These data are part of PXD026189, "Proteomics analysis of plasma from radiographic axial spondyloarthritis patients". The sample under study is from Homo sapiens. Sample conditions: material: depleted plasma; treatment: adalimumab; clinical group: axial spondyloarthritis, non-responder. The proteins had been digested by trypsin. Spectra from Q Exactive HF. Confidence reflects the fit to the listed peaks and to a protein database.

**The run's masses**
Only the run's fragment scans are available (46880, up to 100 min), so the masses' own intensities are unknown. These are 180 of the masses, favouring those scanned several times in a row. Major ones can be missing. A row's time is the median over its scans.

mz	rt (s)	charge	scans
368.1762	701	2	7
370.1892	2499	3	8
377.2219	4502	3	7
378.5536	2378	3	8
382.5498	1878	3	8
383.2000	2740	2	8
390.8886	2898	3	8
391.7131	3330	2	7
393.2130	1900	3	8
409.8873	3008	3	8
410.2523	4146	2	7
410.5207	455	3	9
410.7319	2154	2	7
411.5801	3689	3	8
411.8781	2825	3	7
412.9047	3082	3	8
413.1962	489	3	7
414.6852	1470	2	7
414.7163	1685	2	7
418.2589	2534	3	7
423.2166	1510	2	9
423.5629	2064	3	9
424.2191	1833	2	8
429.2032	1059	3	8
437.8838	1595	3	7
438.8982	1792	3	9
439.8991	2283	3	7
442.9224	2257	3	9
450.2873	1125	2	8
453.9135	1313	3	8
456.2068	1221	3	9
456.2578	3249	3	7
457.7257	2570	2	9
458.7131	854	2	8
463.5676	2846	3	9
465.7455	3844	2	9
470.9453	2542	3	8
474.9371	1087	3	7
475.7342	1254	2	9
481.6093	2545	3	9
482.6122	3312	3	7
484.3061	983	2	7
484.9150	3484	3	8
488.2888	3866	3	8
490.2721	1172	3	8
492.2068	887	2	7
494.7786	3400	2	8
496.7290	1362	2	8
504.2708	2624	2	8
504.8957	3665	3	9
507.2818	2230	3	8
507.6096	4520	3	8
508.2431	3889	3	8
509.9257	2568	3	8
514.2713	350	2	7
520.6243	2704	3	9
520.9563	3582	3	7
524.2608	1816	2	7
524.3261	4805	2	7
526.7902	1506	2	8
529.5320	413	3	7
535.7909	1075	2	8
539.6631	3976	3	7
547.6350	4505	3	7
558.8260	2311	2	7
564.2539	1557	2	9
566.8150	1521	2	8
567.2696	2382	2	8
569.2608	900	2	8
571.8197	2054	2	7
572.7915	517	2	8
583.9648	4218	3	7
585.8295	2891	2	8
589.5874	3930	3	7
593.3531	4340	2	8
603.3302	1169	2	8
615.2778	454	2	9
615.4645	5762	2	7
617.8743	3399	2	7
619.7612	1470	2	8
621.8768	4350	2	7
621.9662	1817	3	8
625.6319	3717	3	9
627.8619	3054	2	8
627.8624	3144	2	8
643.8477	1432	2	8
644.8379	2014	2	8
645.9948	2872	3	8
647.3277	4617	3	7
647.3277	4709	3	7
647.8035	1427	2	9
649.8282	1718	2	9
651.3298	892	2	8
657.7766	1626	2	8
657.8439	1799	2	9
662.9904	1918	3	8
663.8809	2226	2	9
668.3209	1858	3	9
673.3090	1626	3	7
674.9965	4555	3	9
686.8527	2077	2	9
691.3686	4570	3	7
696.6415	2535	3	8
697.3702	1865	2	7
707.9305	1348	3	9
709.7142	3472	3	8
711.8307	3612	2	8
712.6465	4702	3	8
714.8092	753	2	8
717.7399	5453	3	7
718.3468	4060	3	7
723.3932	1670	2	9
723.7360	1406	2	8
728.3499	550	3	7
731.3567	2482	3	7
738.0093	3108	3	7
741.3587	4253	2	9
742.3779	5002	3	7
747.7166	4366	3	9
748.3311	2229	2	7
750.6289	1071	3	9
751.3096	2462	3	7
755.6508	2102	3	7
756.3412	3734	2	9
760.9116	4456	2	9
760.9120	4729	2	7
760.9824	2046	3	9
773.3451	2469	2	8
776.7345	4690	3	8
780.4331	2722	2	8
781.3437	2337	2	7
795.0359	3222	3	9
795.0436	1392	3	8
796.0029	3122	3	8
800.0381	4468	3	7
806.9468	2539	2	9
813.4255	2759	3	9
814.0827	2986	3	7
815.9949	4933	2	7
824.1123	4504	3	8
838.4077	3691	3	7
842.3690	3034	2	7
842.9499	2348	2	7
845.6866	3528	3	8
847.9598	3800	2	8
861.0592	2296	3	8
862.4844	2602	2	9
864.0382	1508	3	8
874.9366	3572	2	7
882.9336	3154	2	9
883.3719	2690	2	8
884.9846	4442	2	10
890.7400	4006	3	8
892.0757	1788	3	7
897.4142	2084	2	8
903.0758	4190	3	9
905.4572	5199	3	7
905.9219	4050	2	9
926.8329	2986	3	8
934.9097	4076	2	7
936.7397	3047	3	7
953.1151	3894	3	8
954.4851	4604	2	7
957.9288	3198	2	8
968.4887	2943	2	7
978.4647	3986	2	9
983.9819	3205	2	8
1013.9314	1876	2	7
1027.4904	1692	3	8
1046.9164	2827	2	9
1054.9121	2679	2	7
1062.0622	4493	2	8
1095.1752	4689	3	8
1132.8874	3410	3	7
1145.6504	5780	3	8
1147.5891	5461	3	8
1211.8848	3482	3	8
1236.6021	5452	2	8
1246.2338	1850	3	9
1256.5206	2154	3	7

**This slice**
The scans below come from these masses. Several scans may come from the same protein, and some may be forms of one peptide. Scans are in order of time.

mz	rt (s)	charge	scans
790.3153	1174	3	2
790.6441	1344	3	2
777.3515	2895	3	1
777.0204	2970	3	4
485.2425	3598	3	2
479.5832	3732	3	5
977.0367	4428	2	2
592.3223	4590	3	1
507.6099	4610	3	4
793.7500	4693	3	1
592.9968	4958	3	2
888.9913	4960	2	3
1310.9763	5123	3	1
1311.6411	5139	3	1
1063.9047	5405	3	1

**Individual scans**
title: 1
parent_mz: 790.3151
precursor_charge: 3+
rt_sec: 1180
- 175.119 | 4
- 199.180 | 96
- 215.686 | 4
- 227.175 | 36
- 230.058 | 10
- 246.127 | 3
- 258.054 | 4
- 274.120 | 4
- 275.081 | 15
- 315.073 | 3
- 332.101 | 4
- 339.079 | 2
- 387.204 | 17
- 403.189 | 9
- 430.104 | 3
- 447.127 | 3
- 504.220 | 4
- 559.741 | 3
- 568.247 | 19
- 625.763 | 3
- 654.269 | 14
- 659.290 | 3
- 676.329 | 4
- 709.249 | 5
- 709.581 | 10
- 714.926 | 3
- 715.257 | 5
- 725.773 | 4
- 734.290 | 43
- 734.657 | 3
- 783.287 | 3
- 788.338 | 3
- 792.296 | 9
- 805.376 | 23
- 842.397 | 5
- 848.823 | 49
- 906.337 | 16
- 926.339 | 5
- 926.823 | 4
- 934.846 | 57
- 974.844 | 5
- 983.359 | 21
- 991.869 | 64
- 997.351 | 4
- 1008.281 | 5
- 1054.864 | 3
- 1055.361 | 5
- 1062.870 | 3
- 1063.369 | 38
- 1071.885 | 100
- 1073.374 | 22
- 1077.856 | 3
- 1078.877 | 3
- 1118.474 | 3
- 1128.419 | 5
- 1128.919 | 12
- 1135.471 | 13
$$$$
Plausible peptides:
* LLC[+57.0215]NGDNDC[+57.0215]GDQSDEANC[+57.0215]RR [high]
Peaks accounted for:
175.12: y1
199.18: a2
227.18: b2
246.13: y3++
274.12: int(LC[+57.0215])
275.08: int(C[+57.0215]N)
332.10: int(C[+57.0215]NG)
387.20: b3
403.19: y6++
447.13: int(C[+57.0215]NGD)
504.22: y8++
559.74: y9-NH3++
568.25: y9++
625.76: y10++
654.27: y11++
676.33: y5
714.93: y18+++
715.26: y18+++ isotope
725.77: y12-NH3++
734.29: y12++
783.29: y13-NH3++
788.34: y6-NH3
805.38: y6
848.82: y14++
906.34: y15++
926.34: y16-NH3++
934.85: y16++
983.36: y17-NH3++
991.87: y17++
1062.87: y18-H2O++
1063.37: y18-NH3++
1071.89: y18++
1118.47: y9-NH3
1128.42: y19++
1128.92: y19++ isotope

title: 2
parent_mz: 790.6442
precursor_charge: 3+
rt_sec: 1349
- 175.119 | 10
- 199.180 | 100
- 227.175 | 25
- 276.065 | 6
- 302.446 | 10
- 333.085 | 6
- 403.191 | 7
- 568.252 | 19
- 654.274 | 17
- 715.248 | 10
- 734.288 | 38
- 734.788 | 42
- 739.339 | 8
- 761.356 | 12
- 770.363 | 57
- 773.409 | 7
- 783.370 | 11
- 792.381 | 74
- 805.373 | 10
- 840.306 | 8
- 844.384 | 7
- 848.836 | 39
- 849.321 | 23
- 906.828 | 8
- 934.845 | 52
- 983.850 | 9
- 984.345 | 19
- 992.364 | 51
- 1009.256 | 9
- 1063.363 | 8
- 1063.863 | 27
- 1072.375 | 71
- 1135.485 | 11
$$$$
Compared with scan 1, the neutral mass is about 0.99 Da heavier. Recurring here: scan 1's y1, y6, y6++, y9++, y11++, y12++, y14++ and y16++. Shifted by that mass, divided by the ion's charge: scan 1's y17++ to 992.36, y18++ to 1072.38.
Plausible peptides:
* LLC[+57.0215]N[+0.9840]GDNDC[+57.0215]GDQSDEANC[+57.0215]RR [fairly high]
Peaks accounted for:
175.12: y1
199.18: a2
227.18: b2
276.07: int(C[+57.0215]N[+0.9840])
333.09: int(C[+57.0215]N[+0.9840]G)
403.19: y6++
568.25: y9++
654.27: y11++
734.29: y12++
734.79: y12++ isotope
805.37: y6
840.31: y14-NH3++
848.84: y14++
934.85: y16++
983.85: y17-NH3++
984.35: y17-NH3++ isotope
992.36: y17++
1063.36: b9
1063.86: y18-NH3++
1072.38: y18++
1135.49: y9

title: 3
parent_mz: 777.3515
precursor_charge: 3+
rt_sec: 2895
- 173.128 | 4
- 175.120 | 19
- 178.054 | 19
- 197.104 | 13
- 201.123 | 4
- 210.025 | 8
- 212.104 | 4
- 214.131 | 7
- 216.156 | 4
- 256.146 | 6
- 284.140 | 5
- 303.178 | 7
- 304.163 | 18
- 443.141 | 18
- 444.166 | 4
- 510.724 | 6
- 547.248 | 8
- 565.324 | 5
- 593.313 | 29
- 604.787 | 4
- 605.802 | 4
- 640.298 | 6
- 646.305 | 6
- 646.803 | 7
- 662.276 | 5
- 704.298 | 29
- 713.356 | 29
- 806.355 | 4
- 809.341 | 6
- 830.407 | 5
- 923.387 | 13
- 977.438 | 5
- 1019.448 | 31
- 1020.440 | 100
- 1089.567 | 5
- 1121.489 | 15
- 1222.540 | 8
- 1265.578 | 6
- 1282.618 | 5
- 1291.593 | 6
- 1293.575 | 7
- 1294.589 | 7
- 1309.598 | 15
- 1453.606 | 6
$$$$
Plausible peptides:
* GRPGPQPWC[+57.0215]ATTPNFDQDQ[+0.9840]R picked at isotope +1 [fairly high]
Peaks accounted for:
175.12: y1
197.10: b2-NH3
212.10: int(PN)
214.13: b2
256.15: int(PW-CO)
284.14: int(PW)
304.16: y2
510.72: y8++
547.25: y4
565.32: a6
593.31: b6
604.79: b11++
646.31: b12-H2O++
646.80: b12-NH3++
662.28: y5
809.34: y6
923.39: y7
1019.45: b9-NH3
1020.44: y8
1121.49: y9
1222.54: y10
1291.59: b12-H2O
1293.58: y11
1294.59: y11 isotope
1453.61: y12

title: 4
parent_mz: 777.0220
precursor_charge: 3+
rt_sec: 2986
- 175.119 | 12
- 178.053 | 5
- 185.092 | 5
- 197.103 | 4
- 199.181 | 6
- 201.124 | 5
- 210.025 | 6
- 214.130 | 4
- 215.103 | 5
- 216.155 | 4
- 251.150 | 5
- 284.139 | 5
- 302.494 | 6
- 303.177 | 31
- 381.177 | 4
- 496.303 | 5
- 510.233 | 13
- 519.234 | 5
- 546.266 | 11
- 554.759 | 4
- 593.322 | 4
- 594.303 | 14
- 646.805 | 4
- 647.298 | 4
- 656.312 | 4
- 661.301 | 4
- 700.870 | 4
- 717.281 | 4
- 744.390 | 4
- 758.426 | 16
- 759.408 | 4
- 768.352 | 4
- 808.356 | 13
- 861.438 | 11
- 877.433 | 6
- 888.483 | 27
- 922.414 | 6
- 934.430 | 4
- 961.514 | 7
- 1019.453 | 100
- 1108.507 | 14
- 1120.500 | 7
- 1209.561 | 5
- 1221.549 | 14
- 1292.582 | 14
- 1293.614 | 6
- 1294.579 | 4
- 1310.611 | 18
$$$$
Plausible peptides:
* GRPGPQ[+0.9840]PWC[+57.0215]ATTPNFDQDQR [fairly high]
Peaks accounted for:
175.12: y1
197.10: b2-NH3
214.13: b2
284.14: int(PW)
303.18: y2
381.18: int(PGPQ[+0.9840])
510.23: y8++
519.23: b9++
546.27: y4
554.76: b10++
594.30: b6
646.81: y11++
647.30: b12-NH3++
661.30: y5
717.28: int(PNFDQD)
808.36: y6
877.43: b8
922.41: y7
1019.45: y8
1108.51: b10
1120.50: y9
1209.56: b11
1221.55: y10
1292.58: y11
1310.61: b12

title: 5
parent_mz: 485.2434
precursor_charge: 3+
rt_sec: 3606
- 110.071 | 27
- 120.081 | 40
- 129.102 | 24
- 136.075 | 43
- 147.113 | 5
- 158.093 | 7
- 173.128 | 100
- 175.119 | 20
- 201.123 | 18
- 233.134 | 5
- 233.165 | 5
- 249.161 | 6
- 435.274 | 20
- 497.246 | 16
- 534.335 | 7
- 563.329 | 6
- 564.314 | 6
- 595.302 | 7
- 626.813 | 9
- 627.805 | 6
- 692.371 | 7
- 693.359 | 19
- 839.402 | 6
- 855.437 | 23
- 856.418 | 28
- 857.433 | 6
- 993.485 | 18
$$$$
Plausible peptides:
* SLM[+15.9949]LHYEFLQ[+0.9840]R [fairly high]
Peaks accounted for:
110.07: immonium H
120.08: immonium F
136.08: immonium Y
158.09: y1-NH3
173.13: a2
175.12: y1
201.12: b2
497.25: y7++
564.31: y4
693.36: y5
839.40: y6-NH3
856.42: y6
993.49: y7

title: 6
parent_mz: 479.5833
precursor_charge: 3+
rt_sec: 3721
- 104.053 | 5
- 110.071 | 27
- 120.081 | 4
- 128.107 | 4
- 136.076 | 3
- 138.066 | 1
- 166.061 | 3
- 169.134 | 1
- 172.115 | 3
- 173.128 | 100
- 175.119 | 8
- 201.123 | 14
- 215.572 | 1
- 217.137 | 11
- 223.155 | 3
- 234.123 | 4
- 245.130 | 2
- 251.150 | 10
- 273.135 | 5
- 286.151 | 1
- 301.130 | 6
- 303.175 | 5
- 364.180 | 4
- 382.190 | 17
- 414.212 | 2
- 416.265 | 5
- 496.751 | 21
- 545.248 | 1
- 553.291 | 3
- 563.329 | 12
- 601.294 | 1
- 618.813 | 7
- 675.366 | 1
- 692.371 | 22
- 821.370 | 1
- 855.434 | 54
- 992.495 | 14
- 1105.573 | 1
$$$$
Plausible peptides:
* SLMLHYEFLQR [high]
Peaks accounted for:
104.05: immonium M
110.07: immonium H
120.08: immonium F
136.08: immonium Y
173.13: a2
175.12: y1
201.12: b2
217.14: int(LM-CO)
223.16: int(LH-CO)
245.13: int(LM)
251.15: int(LH)
273.14: int(HY-CO)
286.15: y2-NH3
301.13: int(HY)
303.18: y2
364.18: b6-H2O++
382.19: int(MLH)
414.21: int(LHY)
416.27: y3
496.75: y7++
553.29: y8++
563.33: y4
618.81: y9++
692.37: y5
855.43: y6
992.50: y7
1105.57: y8

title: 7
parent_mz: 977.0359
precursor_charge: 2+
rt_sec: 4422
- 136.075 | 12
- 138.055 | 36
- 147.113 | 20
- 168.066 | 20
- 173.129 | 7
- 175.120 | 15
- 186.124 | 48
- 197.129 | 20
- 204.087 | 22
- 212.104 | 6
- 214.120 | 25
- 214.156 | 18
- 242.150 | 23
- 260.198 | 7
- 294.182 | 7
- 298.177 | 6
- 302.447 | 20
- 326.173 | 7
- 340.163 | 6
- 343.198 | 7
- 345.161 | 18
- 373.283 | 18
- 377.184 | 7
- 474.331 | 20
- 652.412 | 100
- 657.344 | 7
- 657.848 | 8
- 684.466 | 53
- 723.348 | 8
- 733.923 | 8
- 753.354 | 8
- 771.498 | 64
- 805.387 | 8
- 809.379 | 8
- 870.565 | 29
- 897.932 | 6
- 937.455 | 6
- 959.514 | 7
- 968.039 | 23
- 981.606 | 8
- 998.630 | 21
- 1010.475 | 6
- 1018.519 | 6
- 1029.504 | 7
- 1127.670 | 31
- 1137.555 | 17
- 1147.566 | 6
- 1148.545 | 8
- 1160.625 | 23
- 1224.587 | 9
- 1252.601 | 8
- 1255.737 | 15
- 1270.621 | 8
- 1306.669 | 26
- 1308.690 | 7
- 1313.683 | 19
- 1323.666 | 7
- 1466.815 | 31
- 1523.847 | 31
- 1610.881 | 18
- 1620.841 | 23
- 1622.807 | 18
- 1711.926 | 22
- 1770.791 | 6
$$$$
Plausible peptides:
* QLTSGPNQEQVSPLTLLK [high]
Peaks accounted for:
147.11: y1
212.10: int(PN)
214.16: a2
242.15: b2
260.20: y2
298.18: int(SPL)
326.17: b3-NH3
340.16: int(PNQ)
343.20: b3
373.28: y3
474.33: y4
684.47: y6
733.92: y13++
771.50: y7
809.38: b8-NH3
870.57: y8
968.04: precursor-H2O++
981.61: y9-NH3
998.63: y9
1127.67: y10
1255.74: y11
1466.82: y13
1523.85: y14
1610.88: y15
1711.93: y16

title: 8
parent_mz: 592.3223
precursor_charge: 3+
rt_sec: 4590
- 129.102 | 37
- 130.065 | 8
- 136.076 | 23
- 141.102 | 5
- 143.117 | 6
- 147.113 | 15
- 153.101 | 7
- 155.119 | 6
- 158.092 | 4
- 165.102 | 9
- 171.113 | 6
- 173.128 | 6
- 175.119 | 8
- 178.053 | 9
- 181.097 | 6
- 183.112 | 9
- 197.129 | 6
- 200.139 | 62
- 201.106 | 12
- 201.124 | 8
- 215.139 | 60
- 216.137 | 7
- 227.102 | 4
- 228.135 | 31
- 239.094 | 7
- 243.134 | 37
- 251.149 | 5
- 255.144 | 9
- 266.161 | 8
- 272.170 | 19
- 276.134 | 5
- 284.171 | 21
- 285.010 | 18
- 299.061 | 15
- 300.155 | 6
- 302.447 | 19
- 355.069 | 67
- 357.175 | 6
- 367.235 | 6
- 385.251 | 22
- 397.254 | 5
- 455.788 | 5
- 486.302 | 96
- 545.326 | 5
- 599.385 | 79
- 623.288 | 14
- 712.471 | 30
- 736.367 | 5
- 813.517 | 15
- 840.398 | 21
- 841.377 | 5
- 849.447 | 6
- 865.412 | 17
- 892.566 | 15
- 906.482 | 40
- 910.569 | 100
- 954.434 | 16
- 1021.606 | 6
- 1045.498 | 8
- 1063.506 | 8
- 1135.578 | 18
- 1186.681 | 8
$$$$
Plausible peptides:
* NLELGLTQGSFAFIHK [high]
Peaks accounted for:
129.10: y1-H2O
147.11: y1
200.14: a2
228.14: b2
266.16: y2-H2O
284.17: y2
357.18: b3
397.25: y3
849.45: y7
906.48: y8
1135.58: y10

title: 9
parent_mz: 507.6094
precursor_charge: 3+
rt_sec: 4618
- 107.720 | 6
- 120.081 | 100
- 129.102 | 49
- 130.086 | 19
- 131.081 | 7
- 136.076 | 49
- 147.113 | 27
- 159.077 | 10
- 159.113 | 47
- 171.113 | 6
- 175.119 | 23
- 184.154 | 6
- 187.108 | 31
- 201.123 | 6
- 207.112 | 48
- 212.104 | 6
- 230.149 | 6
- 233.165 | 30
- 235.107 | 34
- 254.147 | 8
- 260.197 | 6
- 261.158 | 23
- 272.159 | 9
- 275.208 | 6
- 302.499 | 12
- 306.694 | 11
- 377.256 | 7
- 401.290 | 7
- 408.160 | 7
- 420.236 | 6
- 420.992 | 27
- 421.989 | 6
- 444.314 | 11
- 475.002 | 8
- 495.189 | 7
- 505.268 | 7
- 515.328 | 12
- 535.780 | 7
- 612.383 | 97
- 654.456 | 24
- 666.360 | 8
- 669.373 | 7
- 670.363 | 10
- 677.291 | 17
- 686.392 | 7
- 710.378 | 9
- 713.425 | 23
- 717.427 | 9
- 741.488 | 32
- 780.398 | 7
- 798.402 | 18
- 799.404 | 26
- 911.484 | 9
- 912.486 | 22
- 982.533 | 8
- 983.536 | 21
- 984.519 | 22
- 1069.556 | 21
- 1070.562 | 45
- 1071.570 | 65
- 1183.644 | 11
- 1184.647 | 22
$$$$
Plausible peptides:
* SIHLSIN[+0.9840]FFSLNK [medium]
Peaks accounted for:
120.08: immonium F
129.10: y1-H2O
130.09: y1-NH3
131.08: y2++
147.11: y1
201.12: b2
261.16: y2
535.78: y9++
983.54: y8
1070.56: y9
1183.64: y10

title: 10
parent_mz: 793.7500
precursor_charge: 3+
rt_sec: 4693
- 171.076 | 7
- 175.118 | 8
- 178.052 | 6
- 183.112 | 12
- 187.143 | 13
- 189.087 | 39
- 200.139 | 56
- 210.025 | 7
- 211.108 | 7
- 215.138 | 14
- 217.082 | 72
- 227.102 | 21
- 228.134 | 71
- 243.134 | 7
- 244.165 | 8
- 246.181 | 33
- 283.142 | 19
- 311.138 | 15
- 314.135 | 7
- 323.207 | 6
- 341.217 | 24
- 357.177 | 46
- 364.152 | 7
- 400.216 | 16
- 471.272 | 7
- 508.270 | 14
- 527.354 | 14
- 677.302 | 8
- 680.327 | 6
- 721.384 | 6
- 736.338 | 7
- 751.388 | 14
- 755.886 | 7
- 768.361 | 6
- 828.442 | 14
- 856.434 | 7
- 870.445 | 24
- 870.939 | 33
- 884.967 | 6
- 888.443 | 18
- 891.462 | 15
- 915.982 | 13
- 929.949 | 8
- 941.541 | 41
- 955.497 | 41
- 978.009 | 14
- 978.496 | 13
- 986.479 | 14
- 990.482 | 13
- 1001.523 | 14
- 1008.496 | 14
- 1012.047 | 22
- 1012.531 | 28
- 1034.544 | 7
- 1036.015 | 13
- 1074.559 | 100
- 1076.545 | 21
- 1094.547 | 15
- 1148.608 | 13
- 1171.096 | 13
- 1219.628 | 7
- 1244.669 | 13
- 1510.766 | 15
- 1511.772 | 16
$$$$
Relative to scan 8, the neutral mass is about 604.28 Da heavier. The peaks in common include that scan's b2 and b3. Moved by the same mass: scan 8's y1 to 751.39 (y6 here), y2 to 888.44 (y7 here), y3 to 1001.52 (y8 here), y8 to 1510.77 (y13 here).
Plausible peptides:
* NLELGLTQGSFAFIHKDFDVK [high]
Peaks accounted for:
200.14: a2
211.11: b2-NH3
228.13: b2
246.18: y2
357.18: b3
400.22: int(GLTQ)
508.27: y4
751.39: y6
755.89: y13++
870.45: y15++
870.94: y15++ isotope
888.44: y7
955.50: y17++
1001.52: y8
1012.05: y18++
1076.55: y19++
1148.61: y9
1219.63: y10
1510.77: y13
1511.77: y13 isotope

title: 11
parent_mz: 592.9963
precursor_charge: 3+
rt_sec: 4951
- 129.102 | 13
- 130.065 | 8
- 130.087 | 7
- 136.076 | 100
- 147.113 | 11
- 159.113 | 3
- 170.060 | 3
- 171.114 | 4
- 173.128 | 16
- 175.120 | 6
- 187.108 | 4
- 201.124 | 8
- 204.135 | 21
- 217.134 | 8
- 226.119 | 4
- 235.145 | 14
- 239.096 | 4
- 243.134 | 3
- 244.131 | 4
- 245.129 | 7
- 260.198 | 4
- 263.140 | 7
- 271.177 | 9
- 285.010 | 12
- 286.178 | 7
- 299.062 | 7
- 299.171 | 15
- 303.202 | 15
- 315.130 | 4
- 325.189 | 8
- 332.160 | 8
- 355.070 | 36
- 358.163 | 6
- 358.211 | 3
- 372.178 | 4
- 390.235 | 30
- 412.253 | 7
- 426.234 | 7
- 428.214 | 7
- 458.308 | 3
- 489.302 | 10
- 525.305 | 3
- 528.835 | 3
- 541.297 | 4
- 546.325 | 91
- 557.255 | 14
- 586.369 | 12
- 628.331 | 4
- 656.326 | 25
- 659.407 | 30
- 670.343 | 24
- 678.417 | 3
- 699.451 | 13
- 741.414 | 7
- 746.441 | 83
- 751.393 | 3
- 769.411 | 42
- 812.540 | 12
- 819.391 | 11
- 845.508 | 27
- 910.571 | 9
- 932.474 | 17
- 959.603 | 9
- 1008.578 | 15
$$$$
Plausible peptides:
* IGGAIEEVYVSLGVSVGK [high]
Peaks accounted for:
129.10: y1-H2O
130.09: y1-NH3
136.08: immonium Y
147.11: y1
171.11: b2
173.13: int(SL-CO)
187.11: y2-NH3
201.12: int(SL)
204.14: y2
226.12: int(GVS-H2O)
235.15: int(VY-CO)
243.13: int(IE)
244.13: int(GVS)
263.14: int(VY)
271.18: a4
286.18: y3-NH3
299.17: b4
303.20: y3
358.16: int(EEV)
372.18: int(IEE)
390.24: y4
412.25: b5
489.30: y5
541.30: b6
546.33: y6
659.41: y7
670.34: b7
741.41: a8
746.44: y8
751.39: b8-H2O
769.41: b8
845.51: y9
932.47: b9
1008.58: y10

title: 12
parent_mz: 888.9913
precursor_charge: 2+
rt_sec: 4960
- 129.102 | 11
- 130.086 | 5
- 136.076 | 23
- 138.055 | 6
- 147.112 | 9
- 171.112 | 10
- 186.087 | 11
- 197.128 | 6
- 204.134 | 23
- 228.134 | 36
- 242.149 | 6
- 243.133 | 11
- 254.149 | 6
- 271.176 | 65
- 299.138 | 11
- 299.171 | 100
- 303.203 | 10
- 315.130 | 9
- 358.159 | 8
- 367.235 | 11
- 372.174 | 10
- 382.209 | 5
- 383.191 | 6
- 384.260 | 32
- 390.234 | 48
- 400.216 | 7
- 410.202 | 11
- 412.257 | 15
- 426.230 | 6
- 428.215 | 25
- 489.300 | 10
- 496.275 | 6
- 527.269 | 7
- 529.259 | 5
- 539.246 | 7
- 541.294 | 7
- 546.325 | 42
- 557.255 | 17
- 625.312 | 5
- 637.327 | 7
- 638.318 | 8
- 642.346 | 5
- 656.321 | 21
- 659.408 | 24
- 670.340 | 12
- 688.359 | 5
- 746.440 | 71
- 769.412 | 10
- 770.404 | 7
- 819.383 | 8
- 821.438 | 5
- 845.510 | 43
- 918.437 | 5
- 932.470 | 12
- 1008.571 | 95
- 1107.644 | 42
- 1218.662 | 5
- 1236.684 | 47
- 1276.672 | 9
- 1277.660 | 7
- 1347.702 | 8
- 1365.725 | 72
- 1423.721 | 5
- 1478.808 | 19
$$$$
The same neutral mass as scan 11, in a different charge state and at about the same time. Recurring here: that scan's y3, y4, y5, y6, y7, y8, y9 and y10.
Plausible peptides:
* IGGAIEEVYVSLGVSVGK [high]
Peaks accounted for:
129.10: y1-H2O
130.09: y1-NH3
136.08: immonium Y
147.11: y1
171.11: b2
186.09: int(GGA)
204.13: y2
228.13: b3
242.15: int(GAI)
243.13: int(IE)
271.18: a4
299.17: b4
303.20: y3
358.16: int(EEV)
372.17: int(IEE)
384.26: a5
390.23: y4
412.26: b5
489.30: y5
496.28: y10-NH3++
541.29: b6
546.33: y6
642.35: a7
659.41: y7
670.34: b7
746.44: y8
769.41: b8
845.51: y9
932.47: b9
1008.57: y10
1107.64: y11
1218.66: y12-H2O
1236.68: y12
1347.70: y13-H2O
1365.73: y13
1478.81: y14

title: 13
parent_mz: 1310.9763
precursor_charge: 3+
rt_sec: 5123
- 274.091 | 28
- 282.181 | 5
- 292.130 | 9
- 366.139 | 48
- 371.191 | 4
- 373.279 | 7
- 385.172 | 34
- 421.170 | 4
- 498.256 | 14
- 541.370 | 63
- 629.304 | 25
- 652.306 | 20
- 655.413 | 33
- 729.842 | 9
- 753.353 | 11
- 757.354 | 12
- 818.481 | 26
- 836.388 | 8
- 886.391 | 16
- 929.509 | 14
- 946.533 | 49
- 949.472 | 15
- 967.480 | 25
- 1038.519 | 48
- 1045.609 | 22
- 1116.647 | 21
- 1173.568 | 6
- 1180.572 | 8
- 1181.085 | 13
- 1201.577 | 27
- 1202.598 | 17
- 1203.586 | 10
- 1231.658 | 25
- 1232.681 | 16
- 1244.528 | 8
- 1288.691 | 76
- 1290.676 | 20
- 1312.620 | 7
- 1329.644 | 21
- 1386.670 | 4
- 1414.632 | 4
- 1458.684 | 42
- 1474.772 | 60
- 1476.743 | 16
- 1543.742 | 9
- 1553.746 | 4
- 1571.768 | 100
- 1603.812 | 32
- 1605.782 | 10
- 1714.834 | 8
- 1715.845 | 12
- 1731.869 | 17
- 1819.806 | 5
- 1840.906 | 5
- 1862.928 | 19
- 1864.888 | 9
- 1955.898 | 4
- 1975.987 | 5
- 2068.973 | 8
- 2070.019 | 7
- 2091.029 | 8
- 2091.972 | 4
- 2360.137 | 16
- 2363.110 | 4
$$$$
Plausible peptides:
* GGASEHITTLAYQELPTADLMQEWGDAVQYNPAIIK [high]
Peaks accounted for:
282.18: int(PAI)
292.13: int(YQ)
371.19: int(QEL)
373.28: y3
385.17: int(PTAD)
421.17: int(YQE)
498.26: int(PTADL)
541.37: y5
652.31: b7
655.41: y6
729.84: b14++
753.35: b8
818.48: y7
836.39: b9-H2O
929.51: y8-NH3
946.53: y8
949.47: b10-H2O
967.48: b10
1038.52: b11
1045.61: y9
1116.65: y10
1180.57: y21++
1201.58: b12
1231.66: y11
1288.69: y12
1312.62: b13-NH3
1329.64: b13
1458.68: b14
1474.77: y13
1553.75: b15-H2O
1571.77: b15
1603.81: y14
1714.83: y15-NH3
1715.85: y15-NH3 isotope
1731.87: y15
1840.91: b18
1862.93: y16
1864.89: y33-NH3++
1955.90: b19
1975.99: y17
2091.03: y18
2360.14: y21

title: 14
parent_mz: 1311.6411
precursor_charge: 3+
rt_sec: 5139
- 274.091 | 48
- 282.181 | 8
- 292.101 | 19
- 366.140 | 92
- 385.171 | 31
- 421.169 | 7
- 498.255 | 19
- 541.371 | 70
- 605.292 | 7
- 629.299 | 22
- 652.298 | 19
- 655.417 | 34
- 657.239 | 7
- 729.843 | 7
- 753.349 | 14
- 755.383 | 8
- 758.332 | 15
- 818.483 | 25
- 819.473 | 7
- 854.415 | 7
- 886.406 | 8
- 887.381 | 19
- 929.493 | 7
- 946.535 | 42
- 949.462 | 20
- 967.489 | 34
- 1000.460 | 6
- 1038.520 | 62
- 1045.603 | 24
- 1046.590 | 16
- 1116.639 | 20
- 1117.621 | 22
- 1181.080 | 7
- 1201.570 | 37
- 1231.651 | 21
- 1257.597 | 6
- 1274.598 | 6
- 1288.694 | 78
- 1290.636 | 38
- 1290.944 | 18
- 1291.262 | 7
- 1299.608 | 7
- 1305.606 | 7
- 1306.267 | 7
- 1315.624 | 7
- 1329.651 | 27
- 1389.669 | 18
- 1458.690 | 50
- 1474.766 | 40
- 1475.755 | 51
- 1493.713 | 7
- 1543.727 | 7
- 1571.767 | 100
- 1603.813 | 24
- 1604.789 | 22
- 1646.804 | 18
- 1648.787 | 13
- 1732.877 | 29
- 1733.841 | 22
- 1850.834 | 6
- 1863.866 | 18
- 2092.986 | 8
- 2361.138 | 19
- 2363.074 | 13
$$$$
Plausible peptides:
* GGASEHITTLAYQELPTADLMQ[+0.9840]EWGDAVQYNPAIIK picked at isotope +1 [fairly high]
Peaks accounted for:
282.18: int(PAI)
385.17: int(PTAD)
421.17: int(YQE)
498.26: int(PTADL)
541.37: y5
629.30: int(PTADLM)
652.30: b7
655.42: y6
729.84: b14++
753.35: b8
818.48: y7
854.42: b9
929.49: y8-NH3
946.54: y8
949.46: b10-H2O
967.49: b10
1038.52: b11
1045.60: y9
1116.64: y10
1181.08: y21++
1201.57: b12
1231.65: y11
1288.69: y12
1305.61: precursor-NH3+++
1329.65: b13
1458.69: b14
1474.77: y13
1493.71: b28++
1571.77: b15
1603.81: y14
1732.88: y15
1863.87: y16
2361.14: y21

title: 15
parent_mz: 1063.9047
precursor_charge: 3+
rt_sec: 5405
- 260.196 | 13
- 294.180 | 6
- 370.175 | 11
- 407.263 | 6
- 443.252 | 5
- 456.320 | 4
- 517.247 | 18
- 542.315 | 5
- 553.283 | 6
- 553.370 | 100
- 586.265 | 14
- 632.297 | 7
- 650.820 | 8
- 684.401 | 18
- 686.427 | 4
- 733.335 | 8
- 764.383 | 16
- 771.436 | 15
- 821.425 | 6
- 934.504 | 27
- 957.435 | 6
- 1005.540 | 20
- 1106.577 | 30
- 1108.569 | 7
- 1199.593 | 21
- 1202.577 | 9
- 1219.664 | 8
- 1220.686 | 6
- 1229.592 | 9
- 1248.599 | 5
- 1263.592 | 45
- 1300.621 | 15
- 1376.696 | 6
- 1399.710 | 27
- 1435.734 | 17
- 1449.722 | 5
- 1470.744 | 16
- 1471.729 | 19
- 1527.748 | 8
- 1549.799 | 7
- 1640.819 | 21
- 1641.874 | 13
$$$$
Plausible peptides:
* TVIEVDERGTEAVAGILSEITAYSMPPVIK picked at isotope +1 [high]
Peaks accounted for:
260.20: y2
294.18: int(PPV)
407.26: int(PPVI)
443.25: b4
456.32: y4
542.32: b5
553.37: y5
650.82: b12++
684.40: y6
764.38: b15++
771.44: y7
934.50: y8
1005.54: y9
1106.58: y10
1219.66: y11
1229.59: b11
1300.62: b12
1399.71: b13
1435.73: y13
1470.74: b14
1527.75: b15
1640.82: b16

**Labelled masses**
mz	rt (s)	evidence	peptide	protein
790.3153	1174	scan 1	LLC[+57.0215]NGDNDC[+57.0215]GDQSDEANC[+57.0215]RR	C8B
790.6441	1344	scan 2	LLC[+57.0215]N[+0.9840]GDNDC[+57.0215]GDQSDEANC[+57.0215]RR	C8B
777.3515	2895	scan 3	GRPGPQPWC[+57.0215]ATTPNFDQDQ[+0.9840]R picked at isotope +1	F12
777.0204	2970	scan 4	GRPGPQ[+0.9840]PWC[+57.0215]ATTPNFDQDQR	F12
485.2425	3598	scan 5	SLM[+15.9949]LHYEFLQ[+0.9840]R	C8B
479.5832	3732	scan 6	SLMLHYEFLQR	C8B
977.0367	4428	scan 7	QLTSGPNQEQVSPLTLLK	SERPINF2
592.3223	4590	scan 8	NLELGLTQGSFAFIHK	SERPINA10
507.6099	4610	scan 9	SIHLSIN[+0.9840]FFSLNK (uncertain)	MMRN1, if the peptide is right
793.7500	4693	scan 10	NLELGLTQGSFAFIHKDFDVK	SERPINA10
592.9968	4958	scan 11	IGGAIEEVYVSLGVSVGK	C8B
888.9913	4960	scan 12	IGGAIEEVYVSLGVSVGK	C8B
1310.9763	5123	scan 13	GGASEHITTLAYQELPTADLMQEWGDAVQYNPAIIK	C8B
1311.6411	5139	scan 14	GGASEHITTLAYQELPTADLMQ[+0.9840]EWGDAVQYNPAIIK picked at isotope +1	C8B
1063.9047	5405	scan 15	TVIEVDERGTEAVAGILSEITAYSMPPVIK picked at isotope +1	SERPINA10

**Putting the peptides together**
- Scans 1, 2, 5, 6, 11, 12, 13 and 14: 4 peptides of Complement component C8 beta chain (C8B, P07358). These scans cover residues 138-157, 310-320, 385-402 and 429-464 of its 591 residues.
- Scans 8, 10 and 15: 3 peptides of Protein Z-dependent protease inhibitor (SERPINA10, Q9UK55). These scans cover residues 155-175 and 386-415 of its 444 residues.